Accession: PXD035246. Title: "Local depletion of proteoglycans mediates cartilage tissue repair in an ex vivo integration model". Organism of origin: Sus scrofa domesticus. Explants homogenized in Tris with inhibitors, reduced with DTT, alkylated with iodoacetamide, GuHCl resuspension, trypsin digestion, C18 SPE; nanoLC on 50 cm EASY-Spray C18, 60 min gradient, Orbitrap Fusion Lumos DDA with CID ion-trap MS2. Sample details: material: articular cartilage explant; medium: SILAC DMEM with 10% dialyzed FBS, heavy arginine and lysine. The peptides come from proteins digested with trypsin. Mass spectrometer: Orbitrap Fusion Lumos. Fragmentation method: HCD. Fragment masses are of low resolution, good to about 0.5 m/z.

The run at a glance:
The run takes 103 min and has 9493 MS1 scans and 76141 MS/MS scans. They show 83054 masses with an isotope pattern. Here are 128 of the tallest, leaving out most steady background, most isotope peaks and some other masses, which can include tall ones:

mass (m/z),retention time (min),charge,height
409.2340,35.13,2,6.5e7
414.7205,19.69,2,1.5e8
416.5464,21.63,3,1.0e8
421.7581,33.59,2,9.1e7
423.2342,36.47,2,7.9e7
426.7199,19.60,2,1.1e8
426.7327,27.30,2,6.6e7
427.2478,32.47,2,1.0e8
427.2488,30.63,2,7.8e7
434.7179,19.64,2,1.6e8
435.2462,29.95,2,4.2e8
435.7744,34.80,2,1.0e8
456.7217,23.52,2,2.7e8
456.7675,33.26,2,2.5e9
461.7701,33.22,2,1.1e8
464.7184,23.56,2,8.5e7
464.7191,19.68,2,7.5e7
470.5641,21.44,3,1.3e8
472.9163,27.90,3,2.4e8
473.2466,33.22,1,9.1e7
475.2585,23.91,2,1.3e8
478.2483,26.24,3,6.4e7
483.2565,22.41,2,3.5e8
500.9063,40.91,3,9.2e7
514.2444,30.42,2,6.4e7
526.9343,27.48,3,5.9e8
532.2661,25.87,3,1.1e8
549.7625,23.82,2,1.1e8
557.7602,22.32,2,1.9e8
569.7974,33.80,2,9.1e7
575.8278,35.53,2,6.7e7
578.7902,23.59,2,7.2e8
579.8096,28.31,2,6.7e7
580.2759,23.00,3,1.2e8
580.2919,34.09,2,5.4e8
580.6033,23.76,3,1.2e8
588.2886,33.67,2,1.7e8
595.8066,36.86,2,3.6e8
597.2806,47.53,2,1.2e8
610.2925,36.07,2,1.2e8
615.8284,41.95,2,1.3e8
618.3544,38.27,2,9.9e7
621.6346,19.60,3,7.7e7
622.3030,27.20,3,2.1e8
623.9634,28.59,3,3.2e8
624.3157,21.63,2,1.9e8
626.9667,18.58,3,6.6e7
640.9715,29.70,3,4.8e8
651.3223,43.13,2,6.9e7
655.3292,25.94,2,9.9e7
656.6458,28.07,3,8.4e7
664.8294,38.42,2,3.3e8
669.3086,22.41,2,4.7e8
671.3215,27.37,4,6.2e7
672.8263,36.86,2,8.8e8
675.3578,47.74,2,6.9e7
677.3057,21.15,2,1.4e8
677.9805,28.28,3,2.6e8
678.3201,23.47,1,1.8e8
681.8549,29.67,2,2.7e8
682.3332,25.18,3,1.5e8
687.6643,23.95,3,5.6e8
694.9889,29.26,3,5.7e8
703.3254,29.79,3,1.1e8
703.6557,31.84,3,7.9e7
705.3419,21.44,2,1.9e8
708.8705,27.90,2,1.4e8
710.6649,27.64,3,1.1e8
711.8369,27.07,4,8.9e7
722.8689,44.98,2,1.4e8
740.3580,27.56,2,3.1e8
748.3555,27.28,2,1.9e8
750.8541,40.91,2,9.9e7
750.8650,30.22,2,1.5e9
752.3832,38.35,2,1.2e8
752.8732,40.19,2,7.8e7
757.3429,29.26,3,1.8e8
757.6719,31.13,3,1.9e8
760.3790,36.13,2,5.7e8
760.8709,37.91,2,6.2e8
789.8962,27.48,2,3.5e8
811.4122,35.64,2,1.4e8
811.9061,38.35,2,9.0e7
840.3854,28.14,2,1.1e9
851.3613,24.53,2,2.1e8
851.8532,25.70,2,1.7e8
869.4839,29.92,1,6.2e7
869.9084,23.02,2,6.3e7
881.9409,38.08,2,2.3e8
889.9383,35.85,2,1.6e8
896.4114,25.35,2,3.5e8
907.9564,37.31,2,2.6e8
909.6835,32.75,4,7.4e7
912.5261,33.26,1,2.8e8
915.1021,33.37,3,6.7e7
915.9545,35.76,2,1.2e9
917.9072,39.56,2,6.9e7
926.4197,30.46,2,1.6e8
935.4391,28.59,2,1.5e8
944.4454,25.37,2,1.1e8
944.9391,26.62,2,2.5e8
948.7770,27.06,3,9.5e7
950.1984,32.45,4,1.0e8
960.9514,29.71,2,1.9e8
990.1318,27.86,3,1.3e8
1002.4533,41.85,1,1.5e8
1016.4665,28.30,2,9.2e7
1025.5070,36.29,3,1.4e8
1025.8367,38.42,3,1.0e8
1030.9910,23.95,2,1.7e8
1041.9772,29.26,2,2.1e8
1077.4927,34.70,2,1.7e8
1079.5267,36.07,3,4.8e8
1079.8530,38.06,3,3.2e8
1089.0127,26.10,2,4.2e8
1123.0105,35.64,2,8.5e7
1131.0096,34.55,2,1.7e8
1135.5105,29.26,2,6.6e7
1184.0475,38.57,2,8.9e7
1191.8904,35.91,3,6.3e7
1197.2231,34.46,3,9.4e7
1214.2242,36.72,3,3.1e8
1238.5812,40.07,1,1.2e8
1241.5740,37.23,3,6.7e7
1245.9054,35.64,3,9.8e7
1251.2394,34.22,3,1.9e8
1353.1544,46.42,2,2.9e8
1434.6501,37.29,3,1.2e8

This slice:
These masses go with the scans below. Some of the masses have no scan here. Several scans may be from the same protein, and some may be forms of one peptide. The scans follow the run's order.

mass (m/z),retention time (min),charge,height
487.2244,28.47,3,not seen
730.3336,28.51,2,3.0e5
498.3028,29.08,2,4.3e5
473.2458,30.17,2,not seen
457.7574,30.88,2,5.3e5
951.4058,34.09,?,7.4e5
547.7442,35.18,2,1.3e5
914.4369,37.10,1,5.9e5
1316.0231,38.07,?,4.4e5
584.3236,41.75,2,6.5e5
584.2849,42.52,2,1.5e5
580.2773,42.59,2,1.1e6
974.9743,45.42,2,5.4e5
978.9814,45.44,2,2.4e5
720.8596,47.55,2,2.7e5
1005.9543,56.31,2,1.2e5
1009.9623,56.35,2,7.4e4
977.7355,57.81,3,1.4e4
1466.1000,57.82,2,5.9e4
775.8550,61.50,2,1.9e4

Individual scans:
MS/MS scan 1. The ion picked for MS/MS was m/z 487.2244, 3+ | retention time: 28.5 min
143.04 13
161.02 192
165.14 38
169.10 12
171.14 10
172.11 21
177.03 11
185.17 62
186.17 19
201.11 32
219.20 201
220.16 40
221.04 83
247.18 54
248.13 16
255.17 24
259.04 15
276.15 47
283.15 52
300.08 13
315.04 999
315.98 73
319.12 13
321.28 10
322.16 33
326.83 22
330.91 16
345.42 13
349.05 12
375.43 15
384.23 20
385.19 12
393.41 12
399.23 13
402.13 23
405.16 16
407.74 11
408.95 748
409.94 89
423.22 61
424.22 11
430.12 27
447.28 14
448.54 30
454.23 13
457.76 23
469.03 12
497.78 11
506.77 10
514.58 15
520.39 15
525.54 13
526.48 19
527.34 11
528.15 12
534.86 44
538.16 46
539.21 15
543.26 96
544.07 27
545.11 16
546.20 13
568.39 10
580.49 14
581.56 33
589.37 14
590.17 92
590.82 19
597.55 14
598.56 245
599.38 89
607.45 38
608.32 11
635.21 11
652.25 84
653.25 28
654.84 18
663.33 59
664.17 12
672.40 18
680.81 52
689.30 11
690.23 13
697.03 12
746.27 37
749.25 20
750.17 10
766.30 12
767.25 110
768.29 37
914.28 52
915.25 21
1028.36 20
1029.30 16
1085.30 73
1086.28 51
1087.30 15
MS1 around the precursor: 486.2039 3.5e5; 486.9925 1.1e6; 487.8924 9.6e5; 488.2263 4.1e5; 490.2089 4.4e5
Fragment matches: y1 185.17, y2 322.16, y3 423.22, y4 538.16, y5 652.25, y5 2+ 326.83, y6 767.25, y6 2+ 384.23, y7 914.28, y7 2+ 457.76, y8 1028.36, y9 1085.30, y9 2+ 543.26, y10 2+ 607.45, y11 2+ 680.81, b2 247.18, a2 219.20, y10-H2O 2+ or y10-NH3 2+ 598.56, y3 M+1 424.22, y4 M+1 539.21, y5 M+1 653.25, y6 M+1 768.29, y7 M+1 915.25, y8 M+1 1029.30, y9 M+1 1086.28
What it could be:
#1 VFQGNFDNDTHR(+10.01) 99%
Source protein: EGF-like repeat and discoidin I-like domain-containing protein 3 (EDIL3, A0A8D0HYM5)

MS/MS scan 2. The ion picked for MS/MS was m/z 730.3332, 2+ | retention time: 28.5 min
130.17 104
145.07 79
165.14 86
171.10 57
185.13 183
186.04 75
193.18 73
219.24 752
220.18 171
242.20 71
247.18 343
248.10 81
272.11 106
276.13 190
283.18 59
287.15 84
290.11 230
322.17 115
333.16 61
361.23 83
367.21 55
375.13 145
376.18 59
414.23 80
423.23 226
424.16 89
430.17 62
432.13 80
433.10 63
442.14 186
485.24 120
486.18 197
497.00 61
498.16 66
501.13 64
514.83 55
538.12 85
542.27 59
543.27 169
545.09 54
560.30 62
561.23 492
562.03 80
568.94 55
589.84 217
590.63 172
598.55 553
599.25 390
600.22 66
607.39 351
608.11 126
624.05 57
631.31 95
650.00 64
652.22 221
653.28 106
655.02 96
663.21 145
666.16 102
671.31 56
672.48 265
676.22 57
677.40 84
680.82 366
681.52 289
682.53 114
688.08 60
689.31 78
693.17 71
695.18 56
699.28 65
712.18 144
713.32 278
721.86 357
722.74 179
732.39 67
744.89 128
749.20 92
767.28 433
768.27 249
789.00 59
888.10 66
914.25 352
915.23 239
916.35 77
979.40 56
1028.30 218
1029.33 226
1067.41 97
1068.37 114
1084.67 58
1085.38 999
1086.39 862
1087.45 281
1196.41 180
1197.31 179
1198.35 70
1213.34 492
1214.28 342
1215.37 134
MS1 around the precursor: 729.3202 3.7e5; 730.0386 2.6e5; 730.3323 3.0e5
The same neutral mass as scan 1, at another charge and at about the same time. Shared peaks include that scan's y5, y6, y7, y8, y9, y9 2+, y10 2+ and y11 2+.
Fragment matches: y1 185.13, y2 322.17, y3 423.23, y4 538.12, y5 652.22, y6 767.28, y7 914.25, y8 1028.30, y8 2+ 514.83, y9 1085.38, y9 2+ 543.27, y10 1213.34, y10 2+ 607.39, y11 2+ 680.82, b2 247.18, b3 375.13, b4 432.13, b6 693.17, y6-H2O 749.20, y9-H2O 1067.41, y9-NH3 1068.37, y10-NH3 1196.41, b4-H2O 414.23, b6-NH3 676.22, a2 219.24, y3 M+1 424.16, y5 M+1 653.28, y6 M+1 768.27, y7 M+1 915.23, y9 M+1 1086.39, y10 M+1 1214.28
What it could be:
#1 VFQGNFDNDTHR(+10.01) 99%
Source protein: EGF-like repeat and discoidin I-like domain-containing protein 3 (EDIL3, A0A8D0HYM5)

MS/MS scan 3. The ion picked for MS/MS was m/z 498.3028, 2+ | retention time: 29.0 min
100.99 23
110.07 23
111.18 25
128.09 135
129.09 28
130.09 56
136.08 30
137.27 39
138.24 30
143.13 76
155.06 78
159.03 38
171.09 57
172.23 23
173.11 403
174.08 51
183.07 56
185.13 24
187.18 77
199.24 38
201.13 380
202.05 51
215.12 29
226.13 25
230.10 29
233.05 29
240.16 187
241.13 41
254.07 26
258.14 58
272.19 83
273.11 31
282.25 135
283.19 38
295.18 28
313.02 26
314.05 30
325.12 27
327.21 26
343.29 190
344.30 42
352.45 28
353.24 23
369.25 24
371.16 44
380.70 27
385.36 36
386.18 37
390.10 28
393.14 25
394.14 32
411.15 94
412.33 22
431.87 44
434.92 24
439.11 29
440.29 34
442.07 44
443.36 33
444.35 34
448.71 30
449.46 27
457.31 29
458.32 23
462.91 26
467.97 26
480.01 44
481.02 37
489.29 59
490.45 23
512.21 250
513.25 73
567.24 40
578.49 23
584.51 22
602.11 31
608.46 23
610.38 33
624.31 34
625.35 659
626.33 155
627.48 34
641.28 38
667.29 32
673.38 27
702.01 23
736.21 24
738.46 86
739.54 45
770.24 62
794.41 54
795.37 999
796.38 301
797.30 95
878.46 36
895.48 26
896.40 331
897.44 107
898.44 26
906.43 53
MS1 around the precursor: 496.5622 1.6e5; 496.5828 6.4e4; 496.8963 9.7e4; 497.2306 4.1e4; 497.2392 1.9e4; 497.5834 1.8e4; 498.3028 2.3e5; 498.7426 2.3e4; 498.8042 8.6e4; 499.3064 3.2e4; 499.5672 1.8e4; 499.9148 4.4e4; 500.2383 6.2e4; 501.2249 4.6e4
Fragment matches: y1 155.06, y2 226.13, y4 411.15, y5 512.21, y6 625.35, y7 738.46, y8 795.37, y9 896.40, b2 201.13, b3 258.14, b4 371.16, y9-H2O 878.46, b2-H2O 183.07, b3-H2O 240.16, b6-H2O 567.24, a2 173.11, a3 230.10, a4 343.29, y4 M+1 412.33, y5 M+1 513.25, y6 M+1 626.33, y7 M+1 739.54, y8 M+1 796.38, y9 M+1 897.44
What it could be:
#1 VTGIITQGAK(+8.01) 99%
Source protein: EGF-like repeat and discoidin I-like domain-containing protein 3 (EDIL3, A0A8D0HYM5)

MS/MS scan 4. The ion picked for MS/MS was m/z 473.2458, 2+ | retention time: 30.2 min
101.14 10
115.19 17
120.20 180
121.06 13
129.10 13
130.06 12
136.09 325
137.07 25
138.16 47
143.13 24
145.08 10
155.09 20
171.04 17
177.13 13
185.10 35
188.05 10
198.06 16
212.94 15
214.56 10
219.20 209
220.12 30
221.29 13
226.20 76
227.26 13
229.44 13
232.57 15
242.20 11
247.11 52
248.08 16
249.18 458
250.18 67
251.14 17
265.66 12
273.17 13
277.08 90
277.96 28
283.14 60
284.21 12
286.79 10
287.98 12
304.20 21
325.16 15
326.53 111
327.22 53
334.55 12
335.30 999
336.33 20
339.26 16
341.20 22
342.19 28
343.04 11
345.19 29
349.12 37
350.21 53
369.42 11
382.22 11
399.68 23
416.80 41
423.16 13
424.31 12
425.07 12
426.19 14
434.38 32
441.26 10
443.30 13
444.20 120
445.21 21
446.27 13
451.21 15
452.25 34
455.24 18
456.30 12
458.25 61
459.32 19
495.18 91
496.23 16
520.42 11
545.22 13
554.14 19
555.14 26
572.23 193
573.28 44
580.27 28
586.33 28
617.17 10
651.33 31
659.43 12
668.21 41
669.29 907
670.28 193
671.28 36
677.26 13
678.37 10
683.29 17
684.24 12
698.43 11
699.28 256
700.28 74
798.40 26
Fragment matches: y1 185.10, y2 345.19, y3 444.20, y4 572.23, y5 669.29, y5 2+ 335.30, y6 2+ 416.80, b2 277.08, y4-NH3 555.14, y5-H2O 651.33, a2 249.18, imm Y 136.09, y3 M+1 445.21, y5 M+1 670.28
What it could be:
#1 LYPQVC(+57.02)R(+10.01) 99%
Source protein: EGF-like repeat and discoidin I-like domain-containing protein 3 (EDIL3, A0A8D0HYM5)

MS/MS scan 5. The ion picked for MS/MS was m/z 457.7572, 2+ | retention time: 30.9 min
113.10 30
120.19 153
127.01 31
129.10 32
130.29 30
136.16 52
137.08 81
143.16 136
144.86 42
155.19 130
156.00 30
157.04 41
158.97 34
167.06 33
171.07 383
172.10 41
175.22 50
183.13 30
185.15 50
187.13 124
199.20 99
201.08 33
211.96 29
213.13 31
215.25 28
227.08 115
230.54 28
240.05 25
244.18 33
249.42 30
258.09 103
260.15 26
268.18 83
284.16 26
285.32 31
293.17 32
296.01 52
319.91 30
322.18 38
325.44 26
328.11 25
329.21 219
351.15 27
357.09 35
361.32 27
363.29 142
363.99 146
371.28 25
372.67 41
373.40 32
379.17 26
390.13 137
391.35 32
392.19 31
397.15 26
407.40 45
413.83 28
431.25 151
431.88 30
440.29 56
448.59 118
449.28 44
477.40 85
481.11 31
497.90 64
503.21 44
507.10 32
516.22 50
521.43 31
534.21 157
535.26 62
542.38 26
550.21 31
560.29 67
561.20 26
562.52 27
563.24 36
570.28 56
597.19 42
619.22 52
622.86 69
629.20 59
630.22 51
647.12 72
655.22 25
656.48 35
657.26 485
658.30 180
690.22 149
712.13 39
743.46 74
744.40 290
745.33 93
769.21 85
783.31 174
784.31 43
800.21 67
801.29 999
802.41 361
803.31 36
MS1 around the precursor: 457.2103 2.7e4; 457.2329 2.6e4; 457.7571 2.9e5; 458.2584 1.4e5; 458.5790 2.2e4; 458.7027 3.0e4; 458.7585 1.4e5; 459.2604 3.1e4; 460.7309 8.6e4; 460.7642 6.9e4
Fragment matches: y1 155.19, y2 268.18, y3 431.25, y4 560.29, y5 657.26, y5 2+ 329.21, y6 744.40, y7 801.29, b2 171.07, b3 258.09, y1-H2O 137.08, b3-H2O 240.05, b6-H2O 629.20, a2 143.16, parent-H2O 2+ 448.59, y4 M+1 561.20, y5 M+1 658.30, y6 M+1 745.33, y7 M+1 802.41
What it could be:
#1 IGSPEYIK(+8.01) 99%
Source protein: EGF-like repeat and discoidin I-like domain-containing protein 3 (EDIL3, A0A8D0HYM5)

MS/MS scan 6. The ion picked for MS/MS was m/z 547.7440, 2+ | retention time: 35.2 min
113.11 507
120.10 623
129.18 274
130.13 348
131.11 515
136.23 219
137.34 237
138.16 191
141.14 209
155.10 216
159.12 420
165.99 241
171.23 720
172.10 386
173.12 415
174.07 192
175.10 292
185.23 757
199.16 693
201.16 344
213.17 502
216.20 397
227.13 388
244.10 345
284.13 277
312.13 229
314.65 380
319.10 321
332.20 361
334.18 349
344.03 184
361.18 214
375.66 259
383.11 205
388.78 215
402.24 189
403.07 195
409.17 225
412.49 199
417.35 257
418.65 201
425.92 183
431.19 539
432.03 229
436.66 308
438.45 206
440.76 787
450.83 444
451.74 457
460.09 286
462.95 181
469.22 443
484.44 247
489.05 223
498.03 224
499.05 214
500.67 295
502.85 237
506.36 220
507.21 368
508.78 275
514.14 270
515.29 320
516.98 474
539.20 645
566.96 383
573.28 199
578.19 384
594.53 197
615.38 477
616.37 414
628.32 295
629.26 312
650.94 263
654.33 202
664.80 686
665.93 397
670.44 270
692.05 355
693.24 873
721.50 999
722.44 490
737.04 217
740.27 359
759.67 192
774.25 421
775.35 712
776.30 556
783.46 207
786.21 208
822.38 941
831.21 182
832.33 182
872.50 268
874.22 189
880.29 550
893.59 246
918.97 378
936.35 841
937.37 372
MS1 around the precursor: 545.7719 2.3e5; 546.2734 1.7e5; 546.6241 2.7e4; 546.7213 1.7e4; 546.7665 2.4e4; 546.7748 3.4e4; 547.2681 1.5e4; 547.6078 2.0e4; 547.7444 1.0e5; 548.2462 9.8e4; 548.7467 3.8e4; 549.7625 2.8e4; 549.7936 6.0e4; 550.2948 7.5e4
Fragment matches: y2 332.20, y3 431.19, y4 578.19, y5 693.24, y6 822.38, y7 936.35, b2 159.12, b4 402.24, a2 131.11, imm F 120.10, y7 M+1 937.37
What it could be:
#1 GTNEDM(+15.99)VFR(+10.01) 99%
Source protein: EGF-like repeat and discoidin I-like domain-containing protein 3 (EDIL3, A0A8D0HYM5)

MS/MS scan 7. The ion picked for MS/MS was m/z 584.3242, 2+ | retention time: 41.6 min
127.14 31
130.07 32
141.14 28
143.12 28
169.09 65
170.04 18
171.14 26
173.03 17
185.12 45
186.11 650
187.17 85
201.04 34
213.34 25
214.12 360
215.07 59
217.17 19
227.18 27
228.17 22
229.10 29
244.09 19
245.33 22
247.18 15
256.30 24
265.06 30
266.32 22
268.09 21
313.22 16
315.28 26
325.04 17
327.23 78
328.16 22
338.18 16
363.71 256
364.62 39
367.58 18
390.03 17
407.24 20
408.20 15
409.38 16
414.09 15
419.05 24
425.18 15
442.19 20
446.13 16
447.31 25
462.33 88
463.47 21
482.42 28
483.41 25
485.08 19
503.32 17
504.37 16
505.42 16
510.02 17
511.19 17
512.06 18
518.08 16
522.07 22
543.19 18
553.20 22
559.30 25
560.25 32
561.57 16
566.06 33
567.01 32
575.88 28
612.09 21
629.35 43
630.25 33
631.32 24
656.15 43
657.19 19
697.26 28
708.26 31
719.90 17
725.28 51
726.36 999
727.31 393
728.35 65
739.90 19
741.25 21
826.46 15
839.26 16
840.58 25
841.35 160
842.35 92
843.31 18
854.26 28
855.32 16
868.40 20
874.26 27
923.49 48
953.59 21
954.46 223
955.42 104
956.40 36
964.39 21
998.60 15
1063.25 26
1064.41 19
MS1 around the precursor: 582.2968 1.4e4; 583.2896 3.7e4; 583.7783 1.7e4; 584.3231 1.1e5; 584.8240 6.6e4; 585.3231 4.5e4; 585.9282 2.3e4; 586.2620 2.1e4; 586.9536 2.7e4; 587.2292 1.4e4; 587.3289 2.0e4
Fragment matches: y1 185.12, y2 256.30, y5 629.35, y6 726.36, y6 2+ 363.71, y7 841.35, y8 954.46, b2 214.12, b3 327.23, a2 186.11, y6 M+1 727.31, y7 M+1 842.35, y8 M+1 955.42
What it could be:
#1 NVIDPPIYAR(+10.01) 99%
Source protein: EGF-like repeat and discoidin I-like domain-containing protein 3 (EDIL3, A0A8D0HYM5)

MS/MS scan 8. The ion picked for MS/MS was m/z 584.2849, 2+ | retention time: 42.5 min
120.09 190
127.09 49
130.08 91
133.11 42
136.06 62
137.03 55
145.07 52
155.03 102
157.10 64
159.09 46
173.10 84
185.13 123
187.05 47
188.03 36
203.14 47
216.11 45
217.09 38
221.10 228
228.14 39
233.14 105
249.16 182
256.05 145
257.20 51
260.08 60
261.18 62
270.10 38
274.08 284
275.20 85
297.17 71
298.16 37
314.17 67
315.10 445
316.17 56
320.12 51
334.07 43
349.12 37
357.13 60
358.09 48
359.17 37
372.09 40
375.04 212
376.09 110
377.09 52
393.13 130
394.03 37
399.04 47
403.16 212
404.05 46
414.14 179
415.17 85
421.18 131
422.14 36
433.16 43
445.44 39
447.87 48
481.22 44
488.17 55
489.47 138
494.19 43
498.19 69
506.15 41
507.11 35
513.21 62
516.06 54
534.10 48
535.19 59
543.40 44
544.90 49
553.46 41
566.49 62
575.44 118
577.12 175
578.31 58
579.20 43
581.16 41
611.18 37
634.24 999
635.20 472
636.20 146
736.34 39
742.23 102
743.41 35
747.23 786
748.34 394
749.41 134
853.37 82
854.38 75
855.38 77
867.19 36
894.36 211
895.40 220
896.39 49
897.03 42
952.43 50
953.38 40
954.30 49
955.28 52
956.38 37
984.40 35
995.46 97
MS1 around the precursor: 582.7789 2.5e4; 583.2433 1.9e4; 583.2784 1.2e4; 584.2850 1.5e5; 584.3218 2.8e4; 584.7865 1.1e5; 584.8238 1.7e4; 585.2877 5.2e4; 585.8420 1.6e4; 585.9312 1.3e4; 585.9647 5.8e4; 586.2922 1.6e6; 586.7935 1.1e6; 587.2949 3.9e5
Fragment matches: y1 155.03, y2 315.10, y3 414.14, y4 577.12, y5 634.24, y6 747.23, y7 894.36, y8 995.46, b2 173.10, b3 274.08, b4 421.18, b5 534.10, b8 853.37, b3-H2O 256.05, b4-H2O 403.16, b7-H2O 736.34, a2 145.07, a4 393.13, parent-H2O 2+ 575.44, imm F 120.09, imm Y 136.06, b4-H2O M+1 404.05, b4 M+1 422.14, y4 M+1 578.31, y5 M+1 635.20, y6 M+1 748.34
What it could be:
#1 GDTFIGYVC(+57.02)K(+8.01) 99%
Source protein: EGF-like repeat and discoidin I-like domain-containing protein 3 (EDIL3, A0A8D0HYM5)

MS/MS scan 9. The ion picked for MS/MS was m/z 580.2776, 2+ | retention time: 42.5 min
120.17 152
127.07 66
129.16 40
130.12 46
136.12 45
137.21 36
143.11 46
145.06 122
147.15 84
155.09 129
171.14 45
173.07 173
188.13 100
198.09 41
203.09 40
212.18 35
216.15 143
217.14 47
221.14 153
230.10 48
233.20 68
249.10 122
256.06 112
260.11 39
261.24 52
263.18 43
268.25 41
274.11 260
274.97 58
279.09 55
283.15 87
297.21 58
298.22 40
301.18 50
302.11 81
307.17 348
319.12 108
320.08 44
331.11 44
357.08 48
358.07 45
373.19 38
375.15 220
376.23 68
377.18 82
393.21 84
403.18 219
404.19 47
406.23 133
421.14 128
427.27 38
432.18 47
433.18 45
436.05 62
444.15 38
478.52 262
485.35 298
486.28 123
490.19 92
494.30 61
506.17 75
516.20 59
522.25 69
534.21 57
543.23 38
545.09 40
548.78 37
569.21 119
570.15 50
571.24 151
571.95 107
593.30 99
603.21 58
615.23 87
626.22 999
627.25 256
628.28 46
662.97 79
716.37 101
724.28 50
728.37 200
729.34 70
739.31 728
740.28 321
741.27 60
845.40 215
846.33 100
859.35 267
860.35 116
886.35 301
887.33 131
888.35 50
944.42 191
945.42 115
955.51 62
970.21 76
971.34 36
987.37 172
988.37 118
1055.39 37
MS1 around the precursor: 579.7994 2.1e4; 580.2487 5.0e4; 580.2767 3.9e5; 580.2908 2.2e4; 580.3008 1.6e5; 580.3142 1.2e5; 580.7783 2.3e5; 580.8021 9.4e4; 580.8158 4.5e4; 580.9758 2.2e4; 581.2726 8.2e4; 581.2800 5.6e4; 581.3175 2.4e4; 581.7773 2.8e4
Compared with scan 8, the neutral mass is about 8.01 Da lighter. Recurring here: scan 8's b2, b3, b4 and b5. Moved by the same mass: scan 8's y1 to 147.15, y2 to 307.17, y3 to 406.23, y4 to 569.21, y5 to 626.22.
Fragment matches: y1 147.15, y2 307.17, y3 406.23, y4 569.21, y5 626.22, y6 739.31, y7 886.35, y8 987.37, b2 173.07, b3 274.11, b4 421.14, b5 534.21, y1-H2O 129.16, y1-NH3 130.12, b2-H2O 155.09, b3-H2O 256.06, b4-H2O 403.18, b5-H2O 516.20, a2 145.06, a4 393.21, parent-H2O 2+ 571.24, imm F 120.17, imm Y 136.12, b4-H2O M+1 404.19, y4 M+1 570.15, y5 M+1 627.25, y6 M+1 740.28, y7 M+1 887.33, y8 M+1 988.37
What it could be:
#1 GDTFIGYVC(+57.02)K 99%
Source protein: EGF-like repeat and discoidin I-like domain-containing protein 3 (EDIL3, A0A8D0HYM5)

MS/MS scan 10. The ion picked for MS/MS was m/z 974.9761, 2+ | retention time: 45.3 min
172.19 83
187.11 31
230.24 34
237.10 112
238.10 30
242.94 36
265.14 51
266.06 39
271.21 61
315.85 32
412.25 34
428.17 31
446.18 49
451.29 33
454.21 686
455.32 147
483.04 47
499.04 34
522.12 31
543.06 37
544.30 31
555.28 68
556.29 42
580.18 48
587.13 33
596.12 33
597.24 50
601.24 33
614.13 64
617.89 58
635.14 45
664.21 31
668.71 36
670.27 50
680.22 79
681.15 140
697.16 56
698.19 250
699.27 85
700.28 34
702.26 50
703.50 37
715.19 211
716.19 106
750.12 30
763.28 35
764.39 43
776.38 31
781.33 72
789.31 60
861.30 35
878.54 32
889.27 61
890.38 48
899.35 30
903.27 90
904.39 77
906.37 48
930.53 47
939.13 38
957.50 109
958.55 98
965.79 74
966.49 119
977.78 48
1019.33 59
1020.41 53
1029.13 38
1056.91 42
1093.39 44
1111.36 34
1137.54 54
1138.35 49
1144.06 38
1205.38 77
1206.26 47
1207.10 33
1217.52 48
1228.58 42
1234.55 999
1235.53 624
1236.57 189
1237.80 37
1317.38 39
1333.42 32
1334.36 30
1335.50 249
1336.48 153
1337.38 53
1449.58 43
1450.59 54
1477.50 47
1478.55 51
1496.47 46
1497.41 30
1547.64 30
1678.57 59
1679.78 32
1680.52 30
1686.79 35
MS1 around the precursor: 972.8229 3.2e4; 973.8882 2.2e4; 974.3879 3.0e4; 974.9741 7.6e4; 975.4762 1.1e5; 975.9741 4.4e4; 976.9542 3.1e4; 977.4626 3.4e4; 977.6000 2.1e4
Fragment matches: y4 454.21, y5 555.28, y6 702.26, y7 789.31, y8 903.27, y10 1137.54, y11 1234.55, y12 1335.50, y13 1449.58, b6 614.13, b7 715.19, y11-NH3 1217.52, b5-NH3 483.04, b6-H2O 596.12, b6-NH3 597.24, b7-H2O 697.16, b7-NH3 698.19, b14-H2O 1477.50, b14-NH3 1478.55, y4 M+1 455.32, b7-NH3 M+1 699.27, b7 M+1 716.19, y10 M+1 1138.35, y11 M+1 1235.53, y12 M+1 1336.48
What it could be:
#1 GNVDNNTPYANSFTPPIK 99%
Source protein: EGF-like repeat and discoidin I-like domain-containing protein 3 (EDIL3, A0A8D0HYM5)

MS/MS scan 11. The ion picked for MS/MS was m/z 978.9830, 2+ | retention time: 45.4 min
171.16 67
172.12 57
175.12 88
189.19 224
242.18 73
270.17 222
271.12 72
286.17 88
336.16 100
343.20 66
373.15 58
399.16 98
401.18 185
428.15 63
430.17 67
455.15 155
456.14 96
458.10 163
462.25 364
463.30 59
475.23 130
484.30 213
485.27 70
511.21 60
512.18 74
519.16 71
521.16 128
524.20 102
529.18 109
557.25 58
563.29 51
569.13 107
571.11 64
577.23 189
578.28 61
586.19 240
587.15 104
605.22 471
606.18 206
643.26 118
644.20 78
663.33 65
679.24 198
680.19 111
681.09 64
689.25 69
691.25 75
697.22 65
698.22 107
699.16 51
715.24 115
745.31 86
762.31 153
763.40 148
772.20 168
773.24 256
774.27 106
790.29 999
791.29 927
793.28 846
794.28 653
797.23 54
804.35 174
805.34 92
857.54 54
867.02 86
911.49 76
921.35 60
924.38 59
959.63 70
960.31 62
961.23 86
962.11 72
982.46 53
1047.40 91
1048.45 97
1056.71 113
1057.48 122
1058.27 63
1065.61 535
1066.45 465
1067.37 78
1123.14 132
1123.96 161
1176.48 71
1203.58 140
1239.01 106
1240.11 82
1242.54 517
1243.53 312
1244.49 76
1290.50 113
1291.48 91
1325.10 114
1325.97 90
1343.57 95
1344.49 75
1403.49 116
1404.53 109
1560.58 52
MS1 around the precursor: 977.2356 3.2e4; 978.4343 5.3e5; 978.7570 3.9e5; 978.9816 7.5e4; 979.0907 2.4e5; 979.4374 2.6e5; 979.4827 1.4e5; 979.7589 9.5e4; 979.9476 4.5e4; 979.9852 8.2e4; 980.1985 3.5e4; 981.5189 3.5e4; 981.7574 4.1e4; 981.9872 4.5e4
Relative to scan 10, this peptide measures about 8.01 Da heavier. Recurring here: scan 10's b7. Moved by the same mass: that scan's y4 to 462.25, y5 to 563.29, y8 to 911.49, y11 to 1242.54, y12 to 1343.57.
Fragment matches: y4 462.25, y5 563.29, y8 911.49, y9 982.46, y11 1242.54, y12 1343.57, b7 715.24, b7-H2O 697.22, b7-NH3 698.22, a6 586.19, y4 M+1 463.30, b7-NH3 M+1 699.16, y11 M+1 1243.53, y12 M+1 1344.49
What it could be:
#1 GNVDNNTPYANSFTPPIK(+8.01) 65%
Source protein: EGF-like repeat and discoidin I-like domain-containing protein 3 (EDIL3, A0A8D0HYM5), if the peptide is right

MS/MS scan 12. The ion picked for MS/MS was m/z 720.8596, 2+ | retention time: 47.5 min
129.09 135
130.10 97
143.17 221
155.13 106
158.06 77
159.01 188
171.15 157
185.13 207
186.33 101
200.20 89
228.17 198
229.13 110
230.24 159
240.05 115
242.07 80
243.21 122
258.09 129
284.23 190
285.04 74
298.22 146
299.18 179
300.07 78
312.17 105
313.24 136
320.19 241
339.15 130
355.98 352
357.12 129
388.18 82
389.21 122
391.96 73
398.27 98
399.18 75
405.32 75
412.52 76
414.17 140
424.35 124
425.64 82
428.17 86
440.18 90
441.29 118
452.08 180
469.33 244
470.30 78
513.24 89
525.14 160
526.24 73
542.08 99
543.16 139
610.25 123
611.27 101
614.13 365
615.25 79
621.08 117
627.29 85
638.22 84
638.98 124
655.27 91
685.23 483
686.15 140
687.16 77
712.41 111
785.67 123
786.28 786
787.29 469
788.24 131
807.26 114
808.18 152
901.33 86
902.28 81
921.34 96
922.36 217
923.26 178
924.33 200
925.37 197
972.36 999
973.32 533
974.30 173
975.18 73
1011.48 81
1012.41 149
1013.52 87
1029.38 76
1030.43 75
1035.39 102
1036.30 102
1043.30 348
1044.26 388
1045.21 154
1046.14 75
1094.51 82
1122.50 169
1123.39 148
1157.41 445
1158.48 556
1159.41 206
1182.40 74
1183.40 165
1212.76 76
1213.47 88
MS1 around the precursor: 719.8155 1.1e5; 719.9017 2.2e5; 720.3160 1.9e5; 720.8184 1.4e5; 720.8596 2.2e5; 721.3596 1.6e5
Fragment matches: y1 185.13, y3 414.17, y4 543.16, y5 614.13, y6 685.23, y7 786.28, y8 972.36, y9 1043.30, y10 1157.41, b2 171.15, b3 284.23, b4 398.27, b5 469.33, b6 655.27, y4-H2O 525.14, b5-NH3 452.08, b6-NH3 638.22, a2 143.17, a5 441.29, imm W 159.01, b5 M+1 470.30, y5 M+1 615.25, y6 M+1 686.15, y7 M+1 787.29, y8 M+1 973.32
What it could be:
#1 GLINAWTAAENDR(+10.01) 99%
Source protein: EGF-like repeat and discoidin I-like domain-containing protein 3 (EDIL3, A0A8D0HYM5)

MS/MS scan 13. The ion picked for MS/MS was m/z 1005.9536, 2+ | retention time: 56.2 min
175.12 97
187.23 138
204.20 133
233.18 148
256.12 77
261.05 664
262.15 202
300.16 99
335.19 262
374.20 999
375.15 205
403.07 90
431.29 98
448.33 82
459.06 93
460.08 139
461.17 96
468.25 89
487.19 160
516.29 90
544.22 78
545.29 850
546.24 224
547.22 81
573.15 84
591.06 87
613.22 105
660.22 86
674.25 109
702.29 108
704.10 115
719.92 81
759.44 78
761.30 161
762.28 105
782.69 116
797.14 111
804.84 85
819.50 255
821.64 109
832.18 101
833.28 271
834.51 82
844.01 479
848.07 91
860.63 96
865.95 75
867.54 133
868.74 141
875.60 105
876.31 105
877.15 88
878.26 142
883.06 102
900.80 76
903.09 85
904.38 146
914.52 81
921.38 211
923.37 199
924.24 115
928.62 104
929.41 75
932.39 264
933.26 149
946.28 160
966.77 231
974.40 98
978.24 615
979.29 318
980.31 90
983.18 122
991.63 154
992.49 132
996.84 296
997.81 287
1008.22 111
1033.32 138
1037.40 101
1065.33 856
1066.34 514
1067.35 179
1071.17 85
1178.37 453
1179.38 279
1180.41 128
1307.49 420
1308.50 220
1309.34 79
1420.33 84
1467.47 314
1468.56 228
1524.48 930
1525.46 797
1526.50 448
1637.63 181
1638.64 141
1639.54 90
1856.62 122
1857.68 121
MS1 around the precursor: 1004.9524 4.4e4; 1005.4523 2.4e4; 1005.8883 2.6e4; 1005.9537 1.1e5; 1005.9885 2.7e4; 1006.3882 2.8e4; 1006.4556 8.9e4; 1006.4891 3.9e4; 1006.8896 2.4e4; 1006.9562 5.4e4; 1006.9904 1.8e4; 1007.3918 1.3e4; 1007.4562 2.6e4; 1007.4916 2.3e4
Fragment matches: y3 335.19, y4 448.33, y5 545.29, y6 674.25, y7 761.30, y8 921.38, y9 978.24, y10 1065.33, y11 1178.37, y12 1307.49, y13 1467.47, y14 1524.48, y15 1637.63, y15 2+ 819.50, b2 261.05, b3 374.20, b4 487.19, b5 544.22, b6 704.10, b7 833.28, b8 946.28, b9 1033.32, y8-NH3 904.38, a2 233.18, a4 459.06, a5 516.29, parent-H2O 2+ 996.84, b3 M+1 375.15, y5 M+1 546.24, y9 M+1 979.29, y10 M+1 1066.34, y11 M+1 1179.38, y12 M+1 1308.50, y13 M+1 1468.56, y14 M+1 1525.46, y15 M+1 1638.64
What it could be:
#1 MELLGC(+57.02)ELSGC(+57.02)SEPLGMK 99%
Source protein: EGF-like repeat and discoidin I-like domain-containing protein 3 (EDIL3, A0A8D0HYM5)

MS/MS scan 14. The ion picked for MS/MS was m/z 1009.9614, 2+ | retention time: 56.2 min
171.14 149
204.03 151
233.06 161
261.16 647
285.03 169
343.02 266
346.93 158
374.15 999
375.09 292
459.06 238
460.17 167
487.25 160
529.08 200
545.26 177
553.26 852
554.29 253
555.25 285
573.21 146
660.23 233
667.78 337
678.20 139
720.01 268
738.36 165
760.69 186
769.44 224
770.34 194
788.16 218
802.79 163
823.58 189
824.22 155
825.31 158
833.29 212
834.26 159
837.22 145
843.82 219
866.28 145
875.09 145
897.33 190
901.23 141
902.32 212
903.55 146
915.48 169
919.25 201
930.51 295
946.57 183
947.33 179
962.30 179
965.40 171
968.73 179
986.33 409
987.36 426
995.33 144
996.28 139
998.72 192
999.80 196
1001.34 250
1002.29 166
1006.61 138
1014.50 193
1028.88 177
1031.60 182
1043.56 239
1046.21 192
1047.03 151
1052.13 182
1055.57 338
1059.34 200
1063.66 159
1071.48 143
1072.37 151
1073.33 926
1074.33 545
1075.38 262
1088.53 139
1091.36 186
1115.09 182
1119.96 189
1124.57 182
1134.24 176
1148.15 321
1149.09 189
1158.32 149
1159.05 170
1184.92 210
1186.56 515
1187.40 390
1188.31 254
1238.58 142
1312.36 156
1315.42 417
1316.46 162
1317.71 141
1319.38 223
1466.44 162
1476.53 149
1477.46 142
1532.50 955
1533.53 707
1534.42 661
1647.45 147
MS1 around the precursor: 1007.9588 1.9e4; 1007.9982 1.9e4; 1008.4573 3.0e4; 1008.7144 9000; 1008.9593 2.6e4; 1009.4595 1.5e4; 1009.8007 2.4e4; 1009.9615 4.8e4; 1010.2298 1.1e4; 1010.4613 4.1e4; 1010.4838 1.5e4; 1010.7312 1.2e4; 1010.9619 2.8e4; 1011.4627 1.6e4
Relative to scan 13, this peptide measures about 8.02 Da heavier. Recurring here: that scan's b2, b3, b4 and b7. Shifted by that mass: that scan's y3 to 343.02, y5 to 553.26, y7 to 769.44, y9 to 986.33, y10 to 1073.33.
Fragment matches: y3 343.02, y5 553.26, y7 769.44, y9 986.33, y10 1073.33, y11 1186.56, y12 1315.42, y13 2+ 738.36, y14 1532.50, b2 261.16, b3 374.15, b4 487.25, b7 833.29, b13 1466.44, b10-H2O 1072.37, b12-H2O 1319.38, a2 233.06, a4 459.06, b3 M+1 375.09, y5 M+1 554.29, y10 M+1 1074.33, y11 M+1 1187.40, y12 M+1 1316.46, y14 M+1 1533.53
What it could be:
#1 MELLGC(+57.02)ELSGC(+57.02)SEPLGMK(+8.01) 99%
Source protein: EGF-like repeat and discoidin I-like domain-containing protein 3 (EDIL3, A0A8D0HYM5)

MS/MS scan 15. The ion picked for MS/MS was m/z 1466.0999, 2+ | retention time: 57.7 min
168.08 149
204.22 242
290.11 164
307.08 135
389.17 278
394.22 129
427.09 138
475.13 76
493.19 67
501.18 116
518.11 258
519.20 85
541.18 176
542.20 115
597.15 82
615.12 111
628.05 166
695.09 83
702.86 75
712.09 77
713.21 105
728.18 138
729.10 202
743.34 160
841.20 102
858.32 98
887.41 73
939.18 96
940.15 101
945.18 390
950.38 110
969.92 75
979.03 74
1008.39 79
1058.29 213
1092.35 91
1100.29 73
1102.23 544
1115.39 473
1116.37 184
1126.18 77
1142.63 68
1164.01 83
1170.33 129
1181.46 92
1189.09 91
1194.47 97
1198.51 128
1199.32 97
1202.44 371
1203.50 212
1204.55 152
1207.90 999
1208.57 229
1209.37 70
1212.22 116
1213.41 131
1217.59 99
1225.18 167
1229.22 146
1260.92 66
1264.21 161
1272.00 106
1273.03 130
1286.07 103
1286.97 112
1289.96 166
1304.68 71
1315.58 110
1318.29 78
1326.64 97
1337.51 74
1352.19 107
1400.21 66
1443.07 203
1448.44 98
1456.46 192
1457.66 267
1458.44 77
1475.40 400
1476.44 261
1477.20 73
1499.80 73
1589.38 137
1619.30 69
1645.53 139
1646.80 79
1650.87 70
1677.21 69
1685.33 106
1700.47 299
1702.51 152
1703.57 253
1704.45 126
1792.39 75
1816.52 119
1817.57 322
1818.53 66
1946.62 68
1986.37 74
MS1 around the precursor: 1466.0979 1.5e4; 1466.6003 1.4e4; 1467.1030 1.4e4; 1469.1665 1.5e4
Fragment matches: y2 307.08, y3 394.22, y4 541.18, y5 628.05, y6 743.34, y7 858.32, y8 945.18, y9 1058.29, y11 1202.44, y12 1315.58, y13 1475.40, y15 1645.53, y16 1702.51, y20 2+ 1102.23, y22 2+ 1207.90, y23 2+ 1272.00, y24 2+ 1352.19, b3 389.17, b4 518.11, b5 615.12, b6 729.10, b10 1229.22, b13 1456.46, y2-NH3 290.11, y7-NH3 841.20, b5-H2O 597.15, b6-NH3 712.09, b10-NH3 1212.22, y10 or b9 1115.39, b16 or y17 1816.52, b4 M+1 519.20, y11 M+1 1203.50, y13 M+1 1476.44
What it could be:
#1 DIC(+57.02)EPNPC(+57.02)ENGGIC(+57.02)LSGLSDDSFSC(+57.02)K 99%
Source protein: EGF-like repeat and discoidin I-like domain-containing protein 3 (EDIL3, A0A8D0HYM5)

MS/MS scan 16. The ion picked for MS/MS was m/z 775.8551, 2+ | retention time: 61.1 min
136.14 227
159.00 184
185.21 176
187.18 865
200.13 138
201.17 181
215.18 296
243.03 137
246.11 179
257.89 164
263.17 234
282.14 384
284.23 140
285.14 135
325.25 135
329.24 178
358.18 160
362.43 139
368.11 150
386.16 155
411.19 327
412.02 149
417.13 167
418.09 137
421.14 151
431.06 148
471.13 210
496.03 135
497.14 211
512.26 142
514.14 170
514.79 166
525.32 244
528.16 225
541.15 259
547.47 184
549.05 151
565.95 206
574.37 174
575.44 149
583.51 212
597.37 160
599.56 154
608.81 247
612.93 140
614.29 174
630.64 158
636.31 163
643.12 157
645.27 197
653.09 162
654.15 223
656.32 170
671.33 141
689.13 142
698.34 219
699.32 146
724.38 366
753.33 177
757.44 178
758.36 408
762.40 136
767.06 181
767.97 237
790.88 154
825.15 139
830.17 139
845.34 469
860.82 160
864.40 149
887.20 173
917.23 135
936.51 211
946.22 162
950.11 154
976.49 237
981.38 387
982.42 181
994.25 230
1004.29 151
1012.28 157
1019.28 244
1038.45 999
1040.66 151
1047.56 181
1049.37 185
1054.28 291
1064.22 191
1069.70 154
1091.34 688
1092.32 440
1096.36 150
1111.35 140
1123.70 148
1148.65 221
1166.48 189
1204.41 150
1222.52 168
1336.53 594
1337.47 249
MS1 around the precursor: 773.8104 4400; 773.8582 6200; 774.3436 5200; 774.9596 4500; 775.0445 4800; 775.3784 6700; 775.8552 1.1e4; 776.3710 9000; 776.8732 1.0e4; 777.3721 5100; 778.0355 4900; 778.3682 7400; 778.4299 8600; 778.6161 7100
Fragment matches: y1 185.21, y2 282.14, y3 411.19, y4 597.37, y5 698.34, y6 845.34, y7 976.49, y8 1091.34, y9 1222.52, y10 1336.53, b2 215.18, b3 329.24, a2 187.18, parent-H2O 2+ 767.06, imm W 159.00, y8 M+1 1092.32, y10 M+1 1337.47
What it could be:
#1 TLNMDMFTWEPR(+10.01) 99%
Source protein: EGF-like repeat and discoidin I-like domain-containing protein 3 (EDIL3, A0A8D0HYM5)

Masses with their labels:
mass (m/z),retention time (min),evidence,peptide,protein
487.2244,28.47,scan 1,VFQGNFDNDTHR(+10.01),EDIL3
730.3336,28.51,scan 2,VFQGNFDNDTHR(+10.01),EDIL3
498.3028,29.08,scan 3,VTGIITQGAK(+8.01),EDIL3
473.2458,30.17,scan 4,LYPQVC(+57.02)R(+10.01),EDIL3
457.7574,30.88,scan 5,IGSPEYIK(+8.01),EDIL3
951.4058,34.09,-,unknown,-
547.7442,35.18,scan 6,GTNEDM(+15.99)VFR(+10.01),EDIL3
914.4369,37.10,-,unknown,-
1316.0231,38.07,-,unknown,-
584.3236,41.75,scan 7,NVIDPPIYAR(+10.01),EDIL3
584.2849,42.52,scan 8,GDTFIGYVC(+57.02)K(+8.01),EDIL3
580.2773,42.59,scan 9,GDTFIGYVC(+57.02)K,EDIL3
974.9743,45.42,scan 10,GNVDNNTPYANSFTPPIK,EDIL3
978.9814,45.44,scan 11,GNVDNNTPYANSFTPPIK(+8.01) (uncertain),"EDIL3, if the peptide is right"
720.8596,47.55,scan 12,GLINAWTAAENDR(+10.01),EDIL3
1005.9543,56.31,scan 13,MELLGC(+57.02)ELSGC(+57.02)SEPLGMK,EDIL3
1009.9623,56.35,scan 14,MELLGC(+57.02)ELSGC(+57.02)SEPLGMK(+8.01),EDIL3
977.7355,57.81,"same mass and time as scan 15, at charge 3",DIC(+57.02)EPNPC(+57.02)ENGGIC(+57.02)LSGLSDDSFSC(+57.02)K,EDIL3
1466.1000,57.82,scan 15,DIC(+57.02)EPNPC(+57.02)ENGGIC(+57.02)LSGLSDDSFSC(+57.02)K,EDIL3
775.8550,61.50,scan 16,TLNMDMFTWEPR(+10.01),EDIL3

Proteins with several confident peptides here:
- Scans 1, 2, 3, 4, 5, 6, 7, 8, 9, 10, 12, 13, 14, 15 and 16: 12 peptides of EGF-like repeat and discoidin I-like domain-containing protein 3 (EDIL3, A0A8D0HYM5). These scans cover residues 24-49, 97-106, 200-212, 237-244, 264-290, 296-302, 309-326, 343-354, 388-397, 432-443 and 445-454 of its 480 residues. Scan 11 may belong here too.